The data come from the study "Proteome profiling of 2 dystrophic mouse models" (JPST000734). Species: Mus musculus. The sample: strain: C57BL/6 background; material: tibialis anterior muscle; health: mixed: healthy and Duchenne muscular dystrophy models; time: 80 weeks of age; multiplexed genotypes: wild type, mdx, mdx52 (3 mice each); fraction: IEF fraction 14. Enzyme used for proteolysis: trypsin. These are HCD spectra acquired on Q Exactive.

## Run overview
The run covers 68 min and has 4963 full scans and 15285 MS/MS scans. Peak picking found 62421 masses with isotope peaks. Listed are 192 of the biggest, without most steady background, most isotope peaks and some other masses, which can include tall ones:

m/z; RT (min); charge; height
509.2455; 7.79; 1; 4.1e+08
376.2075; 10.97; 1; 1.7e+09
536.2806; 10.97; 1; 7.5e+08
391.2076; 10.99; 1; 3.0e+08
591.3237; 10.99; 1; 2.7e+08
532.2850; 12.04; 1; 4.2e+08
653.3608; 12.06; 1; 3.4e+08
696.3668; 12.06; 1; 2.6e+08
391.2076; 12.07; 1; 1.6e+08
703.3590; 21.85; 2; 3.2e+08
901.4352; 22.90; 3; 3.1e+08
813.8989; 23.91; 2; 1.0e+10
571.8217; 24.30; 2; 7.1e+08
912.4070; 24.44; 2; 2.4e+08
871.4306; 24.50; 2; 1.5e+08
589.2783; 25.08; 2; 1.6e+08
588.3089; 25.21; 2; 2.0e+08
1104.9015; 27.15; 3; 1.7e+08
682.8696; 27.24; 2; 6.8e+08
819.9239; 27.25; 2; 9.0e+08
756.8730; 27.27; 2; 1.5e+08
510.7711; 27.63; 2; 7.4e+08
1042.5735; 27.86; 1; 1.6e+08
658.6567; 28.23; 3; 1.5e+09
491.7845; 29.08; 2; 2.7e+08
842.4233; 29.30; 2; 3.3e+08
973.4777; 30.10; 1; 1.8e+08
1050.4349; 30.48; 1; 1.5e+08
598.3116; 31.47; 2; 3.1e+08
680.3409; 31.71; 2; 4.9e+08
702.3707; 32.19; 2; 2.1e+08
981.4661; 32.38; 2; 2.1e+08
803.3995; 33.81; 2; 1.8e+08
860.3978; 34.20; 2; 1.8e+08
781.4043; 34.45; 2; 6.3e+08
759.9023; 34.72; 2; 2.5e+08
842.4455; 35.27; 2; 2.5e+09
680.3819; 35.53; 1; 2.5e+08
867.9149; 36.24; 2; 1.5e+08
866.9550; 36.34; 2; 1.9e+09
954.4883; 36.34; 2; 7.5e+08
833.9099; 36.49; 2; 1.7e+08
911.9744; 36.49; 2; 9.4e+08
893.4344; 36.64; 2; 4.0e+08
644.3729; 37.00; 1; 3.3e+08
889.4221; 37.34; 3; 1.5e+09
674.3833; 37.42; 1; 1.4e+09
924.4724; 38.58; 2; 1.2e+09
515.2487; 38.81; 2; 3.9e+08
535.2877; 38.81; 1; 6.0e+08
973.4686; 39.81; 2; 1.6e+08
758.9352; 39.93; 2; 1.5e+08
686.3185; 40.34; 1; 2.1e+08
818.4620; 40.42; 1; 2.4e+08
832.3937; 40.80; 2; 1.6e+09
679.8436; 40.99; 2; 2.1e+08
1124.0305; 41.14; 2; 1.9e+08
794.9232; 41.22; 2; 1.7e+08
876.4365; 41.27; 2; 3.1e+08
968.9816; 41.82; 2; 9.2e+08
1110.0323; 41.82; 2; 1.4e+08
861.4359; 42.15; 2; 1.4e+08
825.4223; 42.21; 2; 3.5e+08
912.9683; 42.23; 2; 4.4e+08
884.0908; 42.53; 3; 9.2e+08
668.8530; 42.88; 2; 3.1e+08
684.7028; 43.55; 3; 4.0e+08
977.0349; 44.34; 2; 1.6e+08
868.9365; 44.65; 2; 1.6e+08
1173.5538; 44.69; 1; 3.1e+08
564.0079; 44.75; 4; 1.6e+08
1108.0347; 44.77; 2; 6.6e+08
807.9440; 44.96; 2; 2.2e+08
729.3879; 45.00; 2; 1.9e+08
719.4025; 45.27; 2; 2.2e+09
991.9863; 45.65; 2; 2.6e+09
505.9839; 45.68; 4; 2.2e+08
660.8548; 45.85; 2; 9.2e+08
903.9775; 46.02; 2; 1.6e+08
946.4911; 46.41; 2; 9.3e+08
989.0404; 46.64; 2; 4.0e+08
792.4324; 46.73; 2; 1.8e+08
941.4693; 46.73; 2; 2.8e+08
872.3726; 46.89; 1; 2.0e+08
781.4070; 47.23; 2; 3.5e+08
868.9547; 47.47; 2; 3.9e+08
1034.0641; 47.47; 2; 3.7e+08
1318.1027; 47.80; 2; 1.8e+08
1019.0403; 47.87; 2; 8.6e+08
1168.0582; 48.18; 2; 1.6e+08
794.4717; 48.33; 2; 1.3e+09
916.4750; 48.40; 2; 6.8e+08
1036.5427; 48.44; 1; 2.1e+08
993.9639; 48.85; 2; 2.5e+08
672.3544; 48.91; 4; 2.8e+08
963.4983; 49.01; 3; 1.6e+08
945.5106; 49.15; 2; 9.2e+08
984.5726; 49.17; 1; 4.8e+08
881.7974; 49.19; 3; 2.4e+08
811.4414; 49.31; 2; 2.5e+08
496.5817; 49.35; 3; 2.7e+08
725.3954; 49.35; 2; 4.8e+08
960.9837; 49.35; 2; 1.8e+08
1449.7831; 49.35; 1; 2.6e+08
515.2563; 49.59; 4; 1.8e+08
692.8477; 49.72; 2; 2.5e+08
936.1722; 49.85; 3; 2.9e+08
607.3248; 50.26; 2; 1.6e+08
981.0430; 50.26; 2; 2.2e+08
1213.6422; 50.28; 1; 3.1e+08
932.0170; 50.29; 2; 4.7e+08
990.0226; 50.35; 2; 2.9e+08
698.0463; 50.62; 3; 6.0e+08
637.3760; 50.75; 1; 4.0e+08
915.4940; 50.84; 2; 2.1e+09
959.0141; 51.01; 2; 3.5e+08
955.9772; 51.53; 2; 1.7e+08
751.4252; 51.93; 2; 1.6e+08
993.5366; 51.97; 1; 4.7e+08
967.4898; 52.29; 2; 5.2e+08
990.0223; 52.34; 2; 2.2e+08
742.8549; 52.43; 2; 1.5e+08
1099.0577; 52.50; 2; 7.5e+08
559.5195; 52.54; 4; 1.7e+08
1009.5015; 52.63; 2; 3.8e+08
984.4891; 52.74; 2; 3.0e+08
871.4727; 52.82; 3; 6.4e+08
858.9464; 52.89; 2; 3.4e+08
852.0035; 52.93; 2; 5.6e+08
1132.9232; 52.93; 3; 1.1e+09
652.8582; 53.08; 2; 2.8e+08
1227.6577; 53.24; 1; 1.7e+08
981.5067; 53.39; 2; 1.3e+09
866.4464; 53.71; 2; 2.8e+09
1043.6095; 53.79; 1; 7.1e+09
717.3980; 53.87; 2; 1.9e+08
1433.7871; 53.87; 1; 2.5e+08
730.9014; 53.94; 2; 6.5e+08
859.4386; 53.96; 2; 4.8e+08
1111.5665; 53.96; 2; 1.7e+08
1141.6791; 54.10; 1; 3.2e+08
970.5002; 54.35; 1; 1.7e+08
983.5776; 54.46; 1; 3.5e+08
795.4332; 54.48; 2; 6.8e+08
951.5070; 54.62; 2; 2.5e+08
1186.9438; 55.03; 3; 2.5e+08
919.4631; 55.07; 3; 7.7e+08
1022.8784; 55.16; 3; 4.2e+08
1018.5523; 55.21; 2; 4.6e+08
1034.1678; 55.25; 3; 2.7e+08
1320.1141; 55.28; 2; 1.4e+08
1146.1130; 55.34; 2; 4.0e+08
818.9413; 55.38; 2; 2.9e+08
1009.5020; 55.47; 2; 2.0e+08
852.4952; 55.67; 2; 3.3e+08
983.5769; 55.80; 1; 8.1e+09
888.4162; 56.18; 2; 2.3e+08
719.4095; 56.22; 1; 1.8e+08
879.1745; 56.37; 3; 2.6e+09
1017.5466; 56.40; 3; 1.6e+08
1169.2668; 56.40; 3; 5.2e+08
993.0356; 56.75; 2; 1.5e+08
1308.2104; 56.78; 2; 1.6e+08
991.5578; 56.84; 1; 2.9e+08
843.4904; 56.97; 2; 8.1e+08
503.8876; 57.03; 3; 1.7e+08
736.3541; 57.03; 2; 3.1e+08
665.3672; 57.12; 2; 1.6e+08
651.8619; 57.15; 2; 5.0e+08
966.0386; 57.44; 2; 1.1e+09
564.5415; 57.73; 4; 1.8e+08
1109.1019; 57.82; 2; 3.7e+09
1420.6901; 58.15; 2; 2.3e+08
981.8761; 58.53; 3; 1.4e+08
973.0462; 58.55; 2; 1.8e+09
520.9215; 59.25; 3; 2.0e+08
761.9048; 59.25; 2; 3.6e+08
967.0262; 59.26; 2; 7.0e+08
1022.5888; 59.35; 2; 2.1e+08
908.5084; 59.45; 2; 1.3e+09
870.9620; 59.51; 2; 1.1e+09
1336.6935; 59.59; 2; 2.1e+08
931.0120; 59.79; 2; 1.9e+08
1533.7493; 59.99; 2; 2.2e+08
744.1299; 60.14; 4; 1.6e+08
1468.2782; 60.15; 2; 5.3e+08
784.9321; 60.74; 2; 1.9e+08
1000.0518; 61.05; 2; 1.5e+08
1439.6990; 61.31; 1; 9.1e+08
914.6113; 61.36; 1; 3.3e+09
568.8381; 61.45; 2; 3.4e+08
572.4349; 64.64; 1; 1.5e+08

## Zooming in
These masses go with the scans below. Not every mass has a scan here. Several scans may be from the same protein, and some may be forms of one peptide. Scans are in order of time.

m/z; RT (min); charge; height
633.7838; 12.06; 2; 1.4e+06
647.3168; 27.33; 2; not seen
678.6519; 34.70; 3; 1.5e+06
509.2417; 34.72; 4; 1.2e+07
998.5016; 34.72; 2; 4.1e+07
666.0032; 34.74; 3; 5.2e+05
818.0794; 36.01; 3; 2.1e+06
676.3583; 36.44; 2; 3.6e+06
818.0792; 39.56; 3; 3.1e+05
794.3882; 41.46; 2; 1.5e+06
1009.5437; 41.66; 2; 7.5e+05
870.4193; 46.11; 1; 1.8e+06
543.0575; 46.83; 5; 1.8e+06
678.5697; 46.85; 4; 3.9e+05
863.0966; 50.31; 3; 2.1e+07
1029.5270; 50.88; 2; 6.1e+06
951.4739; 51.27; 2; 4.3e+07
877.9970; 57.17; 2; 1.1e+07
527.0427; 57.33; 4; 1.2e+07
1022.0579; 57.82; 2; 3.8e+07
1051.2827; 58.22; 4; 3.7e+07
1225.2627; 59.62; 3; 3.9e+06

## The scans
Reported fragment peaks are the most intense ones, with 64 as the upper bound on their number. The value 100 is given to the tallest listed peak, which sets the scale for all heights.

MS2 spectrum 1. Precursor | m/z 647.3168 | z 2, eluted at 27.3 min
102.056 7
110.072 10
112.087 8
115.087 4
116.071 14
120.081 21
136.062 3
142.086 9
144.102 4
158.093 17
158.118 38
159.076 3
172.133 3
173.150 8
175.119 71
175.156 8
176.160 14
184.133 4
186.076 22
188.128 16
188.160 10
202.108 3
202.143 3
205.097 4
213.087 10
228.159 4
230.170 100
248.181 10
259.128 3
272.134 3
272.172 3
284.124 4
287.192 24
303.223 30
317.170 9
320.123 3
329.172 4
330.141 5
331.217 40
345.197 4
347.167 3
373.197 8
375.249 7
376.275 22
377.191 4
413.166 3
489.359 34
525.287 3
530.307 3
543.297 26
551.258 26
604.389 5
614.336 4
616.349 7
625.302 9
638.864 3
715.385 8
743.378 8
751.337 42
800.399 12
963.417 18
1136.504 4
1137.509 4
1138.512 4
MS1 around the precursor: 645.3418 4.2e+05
Labelled peaks: imm(E) = 102.056, imm(R-NH3) = 112.087, imm(F) = 120.081, y1-NH3 = 158.093, y1 = 175.119, whole tag = 230.170, y2-H2O = 272.134, internal PDA = 284.124, a1 = 303.223, internal FGD = 320.123, y3-NH3 = 330.141, b1 = 331.217, y3 = 347.167, internal PDAE = 413.166, b3-H2O = 525.287, b3 = 543.297, y5 = 551.258, b4 = 614.336, a5 = 715.385, b5 = 743.378, y7 = 751.337, b6 = 800.399, y9 = 963.417
Likeliest peptide: [TMT6plex]-TPDAEGFGDR (prob. 0.99)

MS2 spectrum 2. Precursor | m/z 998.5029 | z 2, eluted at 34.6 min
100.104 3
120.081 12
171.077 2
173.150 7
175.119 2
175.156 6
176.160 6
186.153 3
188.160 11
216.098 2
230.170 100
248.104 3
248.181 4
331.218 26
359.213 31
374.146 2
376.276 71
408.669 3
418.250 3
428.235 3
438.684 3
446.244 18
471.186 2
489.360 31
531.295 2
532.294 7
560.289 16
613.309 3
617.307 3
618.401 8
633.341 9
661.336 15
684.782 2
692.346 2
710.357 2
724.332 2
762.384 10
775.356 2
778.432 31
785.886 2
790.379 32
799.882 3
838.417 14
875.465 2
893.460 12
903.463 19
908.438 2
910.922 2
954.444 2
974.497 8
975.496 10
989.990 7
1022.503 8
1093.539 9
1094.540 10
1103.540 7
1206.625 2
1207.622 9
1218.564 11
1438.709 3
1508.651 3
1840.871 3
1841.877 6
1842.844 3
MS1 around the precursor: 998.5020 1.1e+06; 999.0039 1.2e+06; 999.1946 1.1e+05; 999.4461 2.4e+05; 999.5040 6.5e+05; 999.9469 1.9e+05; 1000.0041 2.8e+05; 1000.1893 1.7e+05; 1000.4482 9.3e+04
Labelled peaks: internal NT = 216.098, whole tag = 230.170, a1 = 331.218, b1 = 359.213, y1 = 376.276, a2 = 418.250, b2-H2O = 428.235, b2 = 446.244, y2 = 489.360, a3 = 532.294, b3 = 560.289, y3 = 618.401, a4 = 633.341, b4 = 661.336, a5 = 762.384, y4 = 778.432, b5 = 790.379, a6 = 875.465, y5 = 893.460, b6 = 903.463, b7 = 974.497, b7 isotope = 975.496, p-NH3++ = 989.990, y6 = 1022.503, y7 = 1093.539, y7 isotope = 1094.540, b8 = 1103.540, y8 = 1206.625, b9 = 1218.564
Likeliest peptide: [TMT6plex]-ESNTELAEDC[Carbamidomethyl]EIK[TMT6plex] (prob. 0.99)

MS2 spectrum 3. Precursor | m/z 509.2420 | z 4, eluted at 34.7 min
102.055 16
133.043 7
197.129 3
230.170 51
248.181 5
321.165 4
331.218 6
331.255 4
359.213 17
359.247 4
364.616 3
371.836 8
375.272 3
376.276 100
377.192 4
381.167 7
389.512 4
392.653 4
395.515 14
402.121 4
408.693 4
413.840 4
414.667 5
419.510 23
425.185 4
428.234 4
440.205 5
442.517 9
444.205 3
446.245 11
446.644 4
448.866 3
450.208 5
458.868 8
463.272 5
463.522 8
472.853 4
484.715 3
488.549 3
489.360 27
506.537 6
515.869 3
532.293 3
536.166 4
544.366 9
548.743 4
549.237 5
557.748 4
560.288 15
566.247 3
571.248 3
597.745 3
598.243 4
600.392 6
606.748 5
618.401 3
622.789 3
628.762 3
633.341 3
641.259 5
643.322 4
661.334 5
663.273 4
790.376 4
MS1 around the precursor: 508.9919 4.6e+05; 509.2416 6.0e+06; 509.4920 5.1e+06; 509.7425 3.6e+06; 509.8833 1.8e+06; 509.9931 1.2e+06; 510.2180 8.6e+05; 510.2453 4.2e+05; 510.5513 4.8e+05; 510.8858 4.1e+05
Compared with scan 2, this peptide measures about 37.95 Da heavier. The peaks in common include scan 2's b1, b2, b3, b4, b5, y1, y2 and y3.
Labelled peaks: imm(E) = 102.055, imm(C(cam)) = 133.043, whole tag = 230.170, a1 = 331.218, b1 = 359.213, y1-NH3 = 359.247, y1 = 376.276, b2-H2O = 428.234, b2 = 446.245, y2 = 489.360, a3 = 532.293, b3 = 560.288, y7++ = 566.247, y3-H2O = 600.392, y3 = 618.401, y8++ = 622.789, a4 = 633.341, b4-H2O = 643.322, b4 = 661.334, b5 = 790.376
Likeliest peptide: [TMT6plex]-ESNTELAEDC[Carbamidomethyl]EIK[TMT6plex] and a calcium ion in place of two protons (+37.947 Da), position not fixed by the fragments (prob. 0.90)

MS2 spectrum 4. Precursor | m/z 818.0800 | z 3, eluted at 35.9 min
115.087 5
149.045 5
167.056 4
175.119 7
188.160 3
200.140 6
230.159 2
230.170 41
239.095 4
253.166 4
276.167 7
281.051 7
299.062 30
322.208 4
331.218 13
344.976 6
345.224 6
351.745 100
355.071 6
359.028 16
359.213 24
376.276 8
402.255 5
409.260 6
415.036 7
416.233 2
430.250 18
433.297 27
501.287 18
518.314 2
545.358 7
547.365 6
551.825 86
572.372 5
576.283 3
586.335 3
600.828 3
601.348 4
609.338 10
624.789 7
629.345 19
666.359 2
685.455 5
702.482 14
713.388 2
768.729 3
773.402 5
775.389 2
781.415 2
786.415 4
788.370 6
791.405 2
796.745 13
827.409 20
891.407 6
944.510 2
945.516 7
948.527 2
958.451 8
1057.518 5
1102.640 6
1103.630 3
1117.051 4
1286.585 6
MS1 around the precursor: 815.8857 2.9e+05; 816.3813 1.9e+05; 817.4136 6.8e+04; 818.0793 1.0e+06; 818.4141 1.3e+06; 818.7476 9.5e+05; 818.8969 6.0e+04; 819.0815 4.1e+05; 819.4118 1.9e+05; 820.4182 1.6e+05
Labelled peaks: whole tag = 230.170, a1 = 331.218, y4++ = 351.745, b1 = 359.213, y1 = 376.276, a2 = 402.255, y5++ = 409.260, b2 = 430.250, y2 = 433.297, b3 = 501.287, y8++ = 551.825, y3-NH3 = 572.372, y9-NH3++ = 600.828, a4 = 601.348, y9++ = 609.338, b4 = 629.345, y10++ = 666.359, y4-NH3 = 685.455, y4 = 702.482, y12++ = 781.415, p-CH4SO+++ = 796.745, b6-CH4SO = 827.409, b6 = 891.407, b7-CH4SO = 958.451, b8-CH4SO = 1057.518, y8 = 1102.640, b10-CH4SO = 1286.585
Likeliest peptide: [TMT6plex]-EAAQM[Oxidation]DMVNDGVEDLRGK[TMT6plex] (prob. 0.99)

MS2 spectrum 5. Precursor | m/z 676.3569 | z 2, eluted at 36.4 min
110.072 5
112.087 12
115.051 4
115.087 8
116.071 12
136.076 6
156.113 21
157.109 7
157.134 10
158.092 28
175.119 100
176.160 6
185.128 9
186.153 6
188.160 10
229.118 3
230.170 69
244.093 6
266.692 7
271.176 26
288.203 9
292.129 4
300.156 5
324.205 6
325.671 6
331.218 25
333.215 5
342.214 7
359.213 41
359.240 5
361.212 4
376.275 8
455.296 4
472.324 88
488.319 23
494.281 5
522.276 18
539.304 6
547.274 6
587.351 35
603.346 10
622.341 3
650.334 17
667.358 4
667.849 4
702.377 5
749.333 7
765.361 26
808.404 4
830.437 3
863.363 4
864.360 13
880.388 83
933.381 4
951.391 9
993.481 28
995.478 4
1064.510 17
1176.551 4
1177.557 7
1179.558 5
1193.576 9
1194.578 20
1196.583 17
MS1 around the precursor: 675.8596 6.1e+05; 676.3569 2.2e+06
Labelled peaks: imm(R-NH3) = 112.087, imm(Y) = 136.076, y1-H2O = 157.109, internal LA-CO = 157.134, y1-NH3 = 158.092, y1 = 175.119, internal LA = 185.128, internal DL = 229.118, whole tag = 230.170, internal QD = 244.093, y2-NH3 = 271.176, y2 = 288.203, internal YQ = 292.129, internal DLA = 300.156, a1 = 331.218, y3-NH3 = 342.214, b1 = 359.213, y3 = 359.240, y4-NH3 = 455.296, y4 = 472.324, a2 = 494.281, b2 = 522.276, y5 = 587.351, a3 = 622.341, b3 = 650.334, p-NH3++ = 667.849, y6 = 702.377, b4 = 765.361, y7 = 830.437, b5-NH3 = 863.363, b5 = 880.388, b6 = 993.481, b7 = 1064.510
Likeliest peptide: [TMT6plex]-EYQDDLALR (prob. 0.99)

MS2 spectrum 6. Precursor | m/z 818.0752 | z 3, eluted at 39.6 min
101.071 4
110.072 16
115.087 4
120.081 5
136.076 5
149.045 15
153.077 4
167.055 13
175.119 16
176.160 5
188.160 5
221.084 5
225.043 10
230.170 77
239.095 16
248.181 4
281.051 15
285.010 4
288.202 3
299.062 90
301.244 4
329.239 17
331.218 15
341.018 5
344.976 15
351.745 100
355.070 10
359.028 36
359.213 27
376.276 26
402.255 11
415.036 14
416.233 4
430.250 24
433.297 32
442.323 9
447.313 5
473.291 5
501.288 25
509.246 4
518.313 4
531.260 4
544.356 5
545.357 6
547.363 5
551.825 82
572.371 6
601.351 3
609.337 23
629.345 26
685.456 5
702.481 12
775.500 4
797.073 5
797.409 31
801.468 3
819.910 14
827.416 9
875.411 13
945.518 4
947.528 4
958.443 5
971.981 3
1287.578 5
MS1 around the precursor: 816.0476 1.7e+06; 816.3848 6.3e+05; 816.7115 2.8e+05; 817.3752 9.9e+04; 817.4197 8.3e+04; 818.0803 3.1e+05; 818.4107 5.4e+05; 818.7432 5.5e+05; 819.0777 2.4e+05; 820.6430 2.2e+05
The same precursor as scan 4, but 4 min later. A modification may sit on another residue here, which would move the fragments between the two sites. Recurring here: scan 4's b3, b4, y1, y2, y4, y4++, y8++ and y9++.
Labelled peaks: imm(Q) = 101.071, whole tag = 230.170, a1 = 331.218, y4++ = 351.745, b1 = 359.213, y1 = 376.276, a2 = 402.255, b2 = 430.250, y2 = 433.297, a3 = 473.291, b3 = 501.288, y8++ = 551.825, y3-NH3 = 572.371, a4 = 601.351, y9++ = 609.337, b4 = 629.345, y4-NH3 = 685.456, y4 = 702.481, b6 = 875.411
Likeliest peptide: [TMT6plex]-EAAQMDM[Oxidation]VNDGVEDLRGK[TMT6plex] (prob. 0.85)

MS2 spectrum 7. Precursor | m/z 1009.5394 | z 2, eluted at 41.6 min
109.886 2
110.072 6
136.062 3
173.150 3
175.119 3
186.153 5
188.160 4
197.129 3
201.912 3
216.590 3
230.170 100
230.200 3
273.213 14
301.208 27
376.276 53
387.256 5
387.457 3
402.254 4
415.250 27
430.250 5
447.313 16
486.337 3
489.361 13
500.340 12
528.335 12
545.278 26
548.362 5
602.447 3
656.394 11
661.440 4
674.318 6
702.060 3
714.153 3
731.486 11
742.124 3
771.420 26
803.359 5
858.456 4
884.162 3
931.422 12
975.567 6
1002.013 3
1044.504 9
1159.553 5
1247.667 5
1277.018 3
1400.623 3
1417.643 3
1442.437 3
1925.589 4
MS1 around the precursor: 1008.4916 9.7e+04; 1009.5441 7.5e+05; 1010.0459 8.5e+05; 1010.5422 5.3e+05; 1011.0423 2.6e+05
Labelled peaks: whole tag = 230.170, a1 = 273.213, b1 = 301.208, y1 = 376.276, a2 = 387.256, b2 = 415.250, y2 = 489.361, a3 = 500.340, b3 = 528.335, y3 = 602.447, b4 = 656.394, y4 = 731.486, b5 = 771.420, b6 = 858.456, y9 = 1247.667
Likeliest peptide: [TMT6plex]-ANLQDSGEQDELLK[TMT6plex] (prob. 0.90)

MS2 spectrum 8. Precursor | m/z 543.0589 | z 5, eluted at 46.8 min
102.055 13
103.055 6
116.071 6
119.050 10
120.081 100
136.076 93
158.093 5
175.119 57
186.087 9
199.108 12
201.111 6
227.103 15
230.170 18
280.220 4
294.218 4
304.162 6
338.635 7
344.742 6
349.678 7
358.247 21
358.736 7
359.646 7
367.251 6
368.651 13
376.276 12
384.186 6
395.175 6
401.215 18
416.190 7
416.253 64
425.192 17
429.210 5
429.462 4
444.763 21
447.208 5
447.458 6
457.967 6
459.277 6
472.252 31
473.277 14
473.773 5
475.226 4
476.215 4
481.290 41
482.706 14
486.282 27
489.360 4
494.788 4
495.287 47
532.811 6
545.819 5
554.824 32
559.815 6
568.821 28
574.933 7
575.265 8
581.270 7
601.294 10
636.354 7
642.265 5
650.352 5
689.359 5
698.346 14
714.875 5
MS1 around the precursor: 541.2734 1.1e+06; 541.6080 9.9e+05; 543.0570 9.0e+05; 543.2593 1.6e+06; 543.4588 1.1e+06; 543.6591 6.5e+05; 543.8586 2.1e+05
Labelled peaks: imm(E) = 102.055, imm(F) = 120.081, imm(Y) = 136.076, y1-NH3 = 158.093, y1 = 175.119, internal PE-CO = 199.108, y3++ = 201.111, internal PE = 227.103, whole tag = 230.170, b1++ = 294.218, y2 = 304.162, y6++ = 349.678, b2++ = 358.736, y3-NH3 = 384.186, y3 = 401.215, b3++ = 416.253, b4++ = 444.763, y4 = 472.252, y8++ = 482.706, b5-H2O++ = 486.282, b5++ = 495.287, b6-H2O++ = 559.815, b6++ = 568.821, y5 = 601.294, y11++ = 642.265, b7++ = 650.352, y6 = 698.346, b8++ = 714.875
Likeliest peptide: [TMT6plex]-K[TMT6plex]EDGTFYEFGDDIPEAPER, carrying a potassium ion in place of a proton (+37.956 Da) at an undetermined site (prob. 0.90)

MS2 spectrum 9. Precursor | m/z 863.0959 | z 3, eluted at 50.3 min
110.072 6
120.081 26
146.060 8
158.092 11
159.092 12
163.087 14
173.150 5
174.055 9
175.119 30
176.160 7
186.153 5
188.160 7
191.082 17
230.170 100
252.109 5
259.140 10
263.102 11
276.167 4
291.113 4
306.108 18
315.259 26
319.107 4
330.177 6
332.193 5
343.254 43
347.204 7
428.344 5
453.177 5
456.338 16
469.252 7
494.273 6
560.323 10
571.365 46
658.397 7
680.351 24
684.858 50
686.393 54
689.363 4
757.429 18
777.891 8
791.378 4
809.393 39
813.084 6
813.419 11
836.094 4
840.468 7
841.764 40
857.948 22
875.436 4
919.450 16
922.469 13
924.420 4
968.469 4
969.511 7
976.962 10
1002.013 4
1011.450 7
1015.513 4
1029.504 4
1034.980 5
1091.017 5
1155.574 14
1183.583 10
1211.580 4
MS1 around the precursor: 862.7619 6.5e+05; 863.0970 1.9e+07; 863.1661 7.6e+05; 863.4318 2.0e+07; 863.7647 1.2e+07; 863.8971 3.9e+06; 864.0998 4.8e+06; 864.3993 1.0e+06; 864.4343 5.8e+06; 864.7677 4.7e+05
Labelled peaks: imm(F) = 120.081, y1-NH3 = 158.092, imm(W) = 159.092, y1 = 175.119, whole tag = 230.170, y2-NH3 = 259.140, y2 = 276.167, a1 = 315.259, y3-NH3 = 330.177, b1 = 343.254, y3 = 347.204, a2 = 428.344, b2 = 456.338, y4 = 494.273, internal DK[TMT6plex]S = 560.323, b3 = 571.365, a4 = 658.397, y5 = 680.351, y9++ = 684.858, b4 = 686.393, internal K[TMT6plex]SDE = 689.363, b5 = 757.429, y11++ = 777.891, y6-H2O = 791.378, y6 = 809.393, b6-CH4SO = 840.468, p-CH4SO+++ = 841.764, y7 = 924.420, b7-CH4SO = 969.511, y8 = 1011.450, b9-CH4SO = 1155.574
Likeliest peptide: [TMT6plex]-LLDDAM[Oxidation]EADK[TMT6plex]SDEWFATR (prob. 0.99)

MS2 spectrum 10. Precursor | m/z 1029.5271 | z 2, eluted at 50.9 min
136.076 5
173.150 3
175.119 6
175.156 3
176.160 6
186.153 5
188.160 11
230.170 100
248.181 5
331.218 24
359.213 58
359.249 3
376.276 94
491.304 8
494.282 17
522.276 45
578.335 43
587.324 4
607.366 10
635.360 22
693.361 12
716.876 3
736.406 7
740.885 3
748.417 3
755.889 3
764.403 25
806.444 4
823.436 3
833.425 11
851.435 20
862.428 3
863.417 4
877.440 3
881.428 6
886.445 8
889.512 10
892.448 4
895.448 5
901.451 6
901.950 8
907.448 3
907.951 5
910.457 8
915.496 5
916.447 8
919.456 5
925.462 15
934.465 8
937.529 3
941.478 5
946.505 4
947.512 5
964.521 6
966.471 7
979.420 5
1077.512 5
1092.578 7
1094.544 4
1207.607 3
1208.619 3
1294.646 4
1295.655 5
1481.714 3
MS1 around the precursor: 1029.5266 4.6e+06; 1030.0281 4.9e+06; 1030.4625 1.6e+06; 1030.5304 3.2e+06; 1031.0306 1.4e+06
Labelled peaks: imm(Y) = 136.076, whole tag = 230.170, a1 = 331.218, b1 = 359.213, y1-NH3 = 359.249, y1 = 376.276, y2 = 491.304, a2 = 494.282, b2 = 522.276, y3 = 578.335, a3 = 607.366, b3 = 635.360, y4 = 693.361, a4 = 736.406, b4 = 764.403, y5 = 806.444, a5 = 823.436, b5-H2O = 833.425, b5 = 851.435, b6-H2O = 946.505, b6 = 964.521, y6 = 966.471, y7-NH3 = 1077.512, b7 = 1092.578, y7 = 1094.544, y9 = 1294.646, y9 isotope = 1295.655
Likeliest peptide: [TMT6plex]-EYLESLQC[Carbamidomethyl]LDSDK[TMT6plex] (prob. 0.99)

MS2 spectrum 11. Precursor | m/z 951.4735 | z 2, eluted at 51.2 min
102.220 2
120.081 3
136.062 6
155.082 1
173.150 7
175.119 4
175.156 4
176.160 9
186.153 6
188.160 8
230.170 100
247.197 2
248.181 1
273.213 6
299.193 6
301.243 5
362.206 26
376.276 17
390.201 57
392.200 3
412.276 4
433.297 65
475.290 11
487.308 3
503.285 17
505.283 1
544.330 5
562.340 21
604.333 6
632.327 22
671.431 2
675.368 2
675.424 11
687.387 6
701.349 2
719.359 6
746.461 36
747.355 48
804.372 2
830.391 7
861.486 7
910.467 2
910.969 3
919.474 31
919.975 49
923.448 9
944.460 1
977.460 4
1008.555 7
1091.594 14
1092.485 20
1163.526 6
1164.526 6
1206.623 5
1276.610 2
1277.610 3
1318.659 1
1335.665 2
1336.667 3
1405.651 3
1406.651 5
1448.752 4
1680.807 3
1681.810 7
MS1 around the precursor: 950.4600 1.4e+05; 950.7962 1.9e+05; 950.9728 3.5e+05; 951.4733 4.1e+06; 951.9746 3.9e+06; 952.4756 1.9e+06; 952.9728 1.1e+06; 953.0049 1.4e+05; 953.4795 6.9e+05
Labelled peaks: imm(F) = 120.081, whole tag = 230.170, a1 = 362.206, y1 = 376.276, b1 = 390.201, y2 = 433.297, a2 = 475.290, b2 = 503.285, y3-H2O = 544.330, y3 = 562.340, a3 = 604.333, b3 = 632.327, y4 = 675.424, a4 = 719.359, y5 = 746.461, b4 = 747.355, b5-CH4SO = 830.391, y6 = 861.486, p-CH4SO++ = 919.474, p-CH4SO++ isotope = 919.975, b6-CH4SO = 977.460, y7 = 1008.555, y8-CH4SO = 1091.594, b7-CH4SO = 1092.485, b8-CH4SO = 1163.526, b8-CH4SO isotope = 1164.526, y9-CH4SO = 1206.623, b9-CH4SO = 1276.610, b9-CH4SO isotope = 1277.610, y10-CH4SO = 1335.665, y10-CH4SO isotope = 1336.667, b10-CH4SO = 1405.651, b10-CH4SO isotope = 1406.651, y11-CH4SO = 1448.752
Likeliest peptide: [TMT6plex]-C[Carbamidomethyl]LEDM[Oxidation]FDALEGK[TMT6plex] (prob. 0.99)

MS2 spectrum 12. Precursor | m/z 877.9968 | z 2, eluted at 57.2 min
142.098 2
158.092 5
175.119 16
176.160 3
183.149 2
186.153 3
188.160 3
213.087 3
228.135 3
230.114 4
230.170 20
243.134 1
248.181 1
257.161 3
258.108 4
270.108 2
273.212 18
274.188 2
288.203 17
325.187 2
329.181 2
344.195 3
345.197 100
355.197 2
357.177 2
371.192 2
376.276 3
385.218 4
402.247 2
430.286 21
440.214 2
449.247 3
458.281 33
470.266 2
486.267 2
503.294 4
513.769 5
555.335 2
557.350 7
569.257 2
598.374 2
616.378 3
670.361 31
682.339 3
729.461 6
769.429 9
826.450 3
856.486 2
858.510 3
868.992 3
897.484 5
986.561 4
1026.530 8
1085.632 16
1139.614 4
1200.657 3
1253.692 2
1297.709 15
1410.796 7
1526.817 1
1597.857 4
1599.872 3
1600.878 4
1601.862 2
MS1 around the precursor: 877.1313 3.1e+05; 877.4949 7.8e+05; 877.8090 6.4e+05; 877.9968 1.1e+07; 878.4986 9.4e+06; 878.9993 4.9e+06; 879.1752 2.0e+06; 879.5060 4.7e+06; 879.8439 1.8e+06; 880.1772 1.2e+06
Labelled peaks: y1-NH3 = 158.092, y1 = 175.119, internal PD = 213.087, internal VQ = 228.135, internal TQ = 230.114, whole tag = 230.170, internal EL = 243.134, y2-NH3 = 257.161, internal QE = 258.108, y2 = 274.188, internal TQV = 329.181, b1 = 345.197, internal VQE = 357.177, internal QEL = 371.192, y3-NH3 = 385.218, y3 = 402.247, a2 = 430.286, internal PDVQ = 440.214, b2 = 458.281, y4-NH3 = 486.267, y4 = 503.294, b3 = 555.335, internal PDVQE = 569.257, y5 = 616.378, b4 = 670.361, internal PDVQEL = 682.339, y6 = 729.461, b5 = 769.429, y7 = 858.510, p-H2O++ = 868.992, b6 = 897.484, y8 = 986.561, b7 = 1026.530, y9 = 1085.632, b8 = 1139.614, y10 = 1200.657, y11 = 1297.709, y12 = 1410.796
Likeliest peptide: [TMT6plex]-DLPDVQELITQVR (prob. 0.99)

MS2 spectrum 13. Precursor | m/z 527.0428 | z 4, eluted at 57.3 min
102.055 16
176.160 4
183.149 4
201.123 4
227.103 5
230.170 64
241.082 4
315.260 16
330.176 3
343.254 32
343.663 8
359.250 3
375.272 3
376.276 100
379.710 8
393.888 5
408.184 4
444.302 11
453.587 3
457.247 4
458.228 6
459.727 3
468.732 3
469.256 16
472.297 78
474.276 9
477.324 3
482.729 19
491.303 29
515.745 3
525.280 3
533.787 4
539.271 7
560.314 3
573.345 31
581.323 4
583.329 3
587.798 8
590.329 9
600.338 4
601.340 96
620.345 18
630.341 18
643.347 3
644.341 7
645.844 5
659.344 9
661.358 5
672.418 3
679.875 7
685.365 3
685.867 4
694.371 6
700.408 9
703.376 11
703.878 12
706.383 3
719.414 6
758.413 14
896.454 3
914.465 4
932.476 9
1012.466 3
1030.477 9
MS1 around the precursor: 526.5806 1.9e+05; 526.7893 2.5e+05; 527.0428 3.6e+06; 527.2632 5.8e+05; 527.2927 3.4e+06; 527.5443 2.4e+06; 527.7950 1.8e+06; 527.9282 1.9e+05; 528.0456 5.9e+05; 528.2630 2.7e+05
Labelled peaks: no ion series assigned
Likeliest peptide: unassigned

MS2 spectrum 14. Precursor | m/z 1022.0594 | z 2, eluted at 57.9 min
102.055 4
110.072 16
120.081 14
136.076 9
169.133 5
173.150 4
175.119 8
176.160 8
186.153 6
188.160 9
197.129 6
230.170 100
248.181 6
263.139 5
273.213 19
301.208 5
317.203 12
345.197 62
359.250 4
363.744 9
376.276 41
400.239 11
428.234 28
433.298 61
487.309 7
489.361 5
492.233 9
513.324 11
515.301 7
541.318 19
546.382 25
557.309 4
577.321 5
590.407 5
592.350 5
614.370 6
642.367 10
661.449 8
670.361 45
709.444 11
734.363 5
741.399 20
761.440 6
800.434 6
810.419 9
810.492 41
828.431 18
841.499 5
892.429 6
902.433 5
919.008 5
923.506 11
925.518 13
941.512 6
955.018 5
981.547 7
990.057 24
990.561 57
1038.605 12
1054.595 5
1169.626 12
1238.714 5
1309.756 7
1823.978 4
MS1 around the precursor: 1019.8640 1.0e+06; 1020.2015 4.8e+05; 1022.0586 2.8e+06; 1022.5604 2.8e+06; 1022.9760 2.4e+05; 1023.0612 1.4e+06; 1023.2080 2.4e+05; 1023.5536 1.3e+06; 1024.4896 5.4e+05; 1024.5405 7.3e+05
Labelled peaks: imm(E) = 102.055, imm(Y) = 136.076, whole tag = 230.170, a1 = 317.203, b1 = 345.197, y1-NH3 = 359.250, y1 = 376.276, b2-CH4SO = 428.234, y2 = 433.298, b2 = 492.233, b3-CH4SO = 541.318, y3 = 546.382, a3 = 577.321, b4-CH4SO = 670.361, y4 = 709.444, b4 = 734.363, b5-CH4SO = 741.399, y5 = 810.492, b6-CH4SO = 828.431, b6 = 892.429, y6 = 925.518, b7-CH4SO = 941.512, p-CH4SO++ = 990.057, y7 = 1038.605, b8-CH4SO = 1054.595, b9-CH4SO = 1169.626, y9 = 1238.714, y10 = 1309.756
Likeliest peptide: [TMT6plex]-DM[Oxidation]LEASILDTYLGK[TMT6plex] (prob. 0.99)

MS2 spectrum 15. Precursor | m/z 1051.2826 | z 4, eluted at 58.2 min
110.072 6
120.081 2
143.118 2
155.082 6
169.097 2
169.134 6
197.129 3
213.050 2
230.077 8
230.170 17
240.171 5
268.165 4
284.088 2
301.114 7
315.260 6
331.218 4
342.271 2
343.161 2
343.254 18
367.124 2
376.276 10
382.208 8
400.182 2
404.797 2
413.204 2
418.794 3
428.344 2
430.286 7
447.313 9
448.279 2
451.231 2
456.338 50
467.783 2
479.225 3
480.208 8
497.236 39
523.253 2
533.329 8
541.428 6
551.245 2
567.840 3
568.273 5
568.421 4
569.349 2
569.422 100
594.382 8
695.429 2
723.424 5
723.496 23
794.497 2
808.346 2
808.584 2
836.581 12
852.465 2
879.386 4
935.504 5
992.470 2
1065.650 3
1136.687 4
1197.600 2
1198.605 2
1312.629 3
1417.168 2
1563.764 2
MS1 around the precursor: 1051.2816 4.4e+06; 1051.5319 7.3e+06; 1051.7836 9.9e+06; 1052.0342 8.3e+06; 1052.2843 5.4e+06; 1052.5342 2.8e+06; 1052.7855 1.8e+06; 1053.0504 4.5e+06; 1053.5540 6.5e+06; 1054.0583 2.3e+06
Labelled peaks: imm(H) = 110.072, imm(F) = 120.081, internal PG = 155.082, internal AP = 169.097, internal PV-CO = 169.134, internal PV = 197.129, internal ND = 230.077, whole tag = 230.170, internal IPG = 268.165, internal NDA = 301.114, a1 = 315.260, internal IND = 343.161, b1 = 343.254, y1 = 376.276, internal PGIN = 382.208, internal GIND = 400.182, internal PVTD = 413.204, a2 = 428.344, y2-NH3 = 430.286, y2 = 447.313, internal EHAL = 451.231, b2 = 456.338, internal PGIND = 497.236, a3 = 541.428, internal PGINDA = 568.273, b3 = 569.422, y3 = 594.382, y4 = 723.424, b5 = 723.496, a6 = 808.584, b6 = 836.581, y5 = 852.465, y6-CH4SO = 935.504, b8 = 1065.650, b9 = 1136.687, y8-CH4SO = 1197.600, y8-CH4SO isotope = 1198.605, y9-CH4SO = 1312.629
Likeliest peptide: [TMT6plex]-ILIPGINDAVAPVTDEEHALYDHIDFDM[Oxidation]EEFAK[TMT6plex] (prob. 0.90)

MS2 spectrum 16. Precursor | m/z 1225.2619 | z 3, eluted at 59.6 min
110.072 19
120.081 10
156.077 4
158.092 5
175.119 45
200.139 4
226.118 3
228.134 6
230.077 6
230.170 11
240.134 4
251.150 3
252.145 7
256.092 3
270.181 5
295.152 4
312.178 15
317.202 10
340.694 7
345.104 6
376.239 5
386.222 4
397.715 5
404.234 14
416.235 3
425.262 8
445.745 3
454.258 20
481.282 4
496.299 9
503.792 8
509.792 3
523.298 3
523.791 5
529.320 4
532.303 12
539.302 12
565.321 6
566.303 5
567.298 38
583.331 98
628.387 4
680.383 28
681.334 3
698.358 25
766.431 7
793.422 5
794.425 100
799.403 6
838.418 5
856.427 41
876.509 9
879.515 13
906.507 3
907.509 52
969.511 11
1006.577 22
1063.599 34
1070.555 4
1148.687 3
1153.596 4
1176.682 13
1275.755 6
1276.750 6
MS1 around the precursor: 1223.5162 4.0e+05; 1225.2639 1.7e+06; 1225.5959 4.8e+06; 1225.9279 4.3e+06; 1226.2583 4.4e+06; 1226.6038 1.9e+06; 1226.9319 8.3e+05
Labelled peaks: imm(H) = 110.072, imm(F) = 120.081, y1-NH3 = 158.092, y1 = 175.119, internal LN-CO = 200.139, internal LN = 228.134, internal DN = 230.077, whole tag = 230.170, internal LH = 251.150, internal IVG = 270.181, y2-NH3 = 295.152, y2 = 312.178, b1 = 317.202, internal DND = 345.104, a2 = 376.239, b2-H2O = 386.222, b2 = 404.234, y3 = 425.262, y4 = 496.299, a3 = 539.302, y5-H2O = 565.321, y5-NH3 = 566.303, b3 = 567.298, y5 = 583.331, b4 = 680.383, y6-NH3 = 681.334, y6 = 698.358, a5 = 766.431, b5 = 794.425, y7 = 799.403, y8-H2O = 838.418, y8 = 856.427, a6 = 879.515, b6 = 907.509, y9 = 969.511, b7 = 1006.577, b8 = 1063.599, y10 = 1070.555, a9 = 1148.687, y11-CH4SO = 1153.596, b9 = 1176.682, b10 = 1275.755, b10 isotope = 1276.750
Likeliest peptide: [TMT6plex]-SSYLNIVGLVGSIDNDFC[Carbamidomethyl]GTDM[Oxidation]TIGTDSALHR (prob. 0.99)

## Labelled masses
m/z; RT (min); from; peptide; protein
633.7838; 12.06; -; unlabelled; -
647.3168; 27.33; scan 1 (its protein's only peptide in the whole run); [TMT6plex]-TPDAEGFGDR; Ankrd27 (rests on one peptide)
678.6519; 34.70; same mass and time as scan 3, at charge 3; [TMT6plex]-ESNTELAEDC[Carbamidomethyl]EIK[TMT6plex] plus a calcium ion in place of two protons (+37.947 Da), site not determined; Kng1
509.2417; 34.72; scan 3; [TMT6plex]-ESNTELAEDC[Carbamidomethyl]EIK[TMT6plex], carrying a calcium ion in place of two protons (+37.947 Da) at an undetermined site; Kng1
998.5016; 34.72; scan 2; [TMT6plex]-ESNTELAEDC[Carbamidomethyl]EIK[TMT6plex]; Kng1
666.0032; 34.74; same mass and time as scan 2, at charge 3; [TMT6plex]-ESNTELAEDC[Carbamidomethyl]EIK[TMT6plex]; Kng1
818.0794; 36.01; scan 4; [TMT6plex]-EAAQM[Oxidation]DMVNDGVEDLRGK[TMT6plex]; Gstp1
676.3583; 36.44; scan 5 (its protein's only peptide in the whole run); [TMT6plex]-EYQDDLALR; Rbck1 (rests on one peptide)
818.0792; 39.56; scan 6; [TMT6plex]-EAAQMDM[Oxidation]VNDGVEDLRGK[TMT6plex]; Gstp1
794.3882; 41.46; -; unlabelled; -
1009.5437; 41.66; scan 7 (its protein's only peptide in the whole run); [TMT6plex]-ANLQDSGEQDELLK[TMT6plex]; Nos1 (rests on one peptide)
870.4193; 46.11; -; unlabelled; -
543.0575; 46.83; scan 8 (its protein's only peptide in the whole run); [TMT6plex]-K[TMT6plex]EDGTFYEFGDDIPEAPER, carrying a potassium ion in place of a proton (+37.956 Da) at an undetermined site; Nars1 (rests on one peptide)
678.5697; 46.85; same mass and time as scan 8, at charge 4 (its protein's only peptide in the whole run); [TMT6plex]-K[TMT6plex]EDGTFYEFGDDIPEAPER plus a potassium ion in place of a proton (+37.956 Da), site not determined; Nars1 (rests on one peptide)
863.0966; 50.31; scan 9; [TMT6plex]-LLDDAM[Oxidation]EADK[TMT6plex]SDEWFATR; Glod4
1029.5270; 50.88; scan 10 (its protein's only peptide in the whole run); [TMT6plex]-EYLESLQC[Carbamidomethyl]LDSDK[TMT6plex]; Ranbp2 (rests on one peptide)
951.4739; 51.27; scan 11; [TMT6plex]-C[Carbamidomethyl]LEDM[Oxidation]FDALEGK[TMT6plex]; Cpt2
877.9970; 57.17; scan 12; [TMT6plex]-DLPDVQELITQVR; Srp68
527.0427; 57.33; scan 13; unlabelled; -
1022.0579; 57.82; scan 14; [TMT6plex]-DM[Oxidation]LEASILDTYLGK[TMT6plex]; Cct8
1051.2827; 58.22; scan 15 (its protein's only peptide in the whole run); [TMT6plex]-ILIPGINDAVAPVTDEEHALYDHIDFDM[Oxidation]EEFAK[TMT6plex]; Cndp2 (rests on one peptide)
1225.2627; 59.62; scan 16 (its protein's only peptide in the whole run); [TMT6plex]-SSYLNIVGLVGSIDNDFC[Carbamidomethyl]GTDM[Oxidation]TIGTDSALHR; Pfkm (rests on one peptide)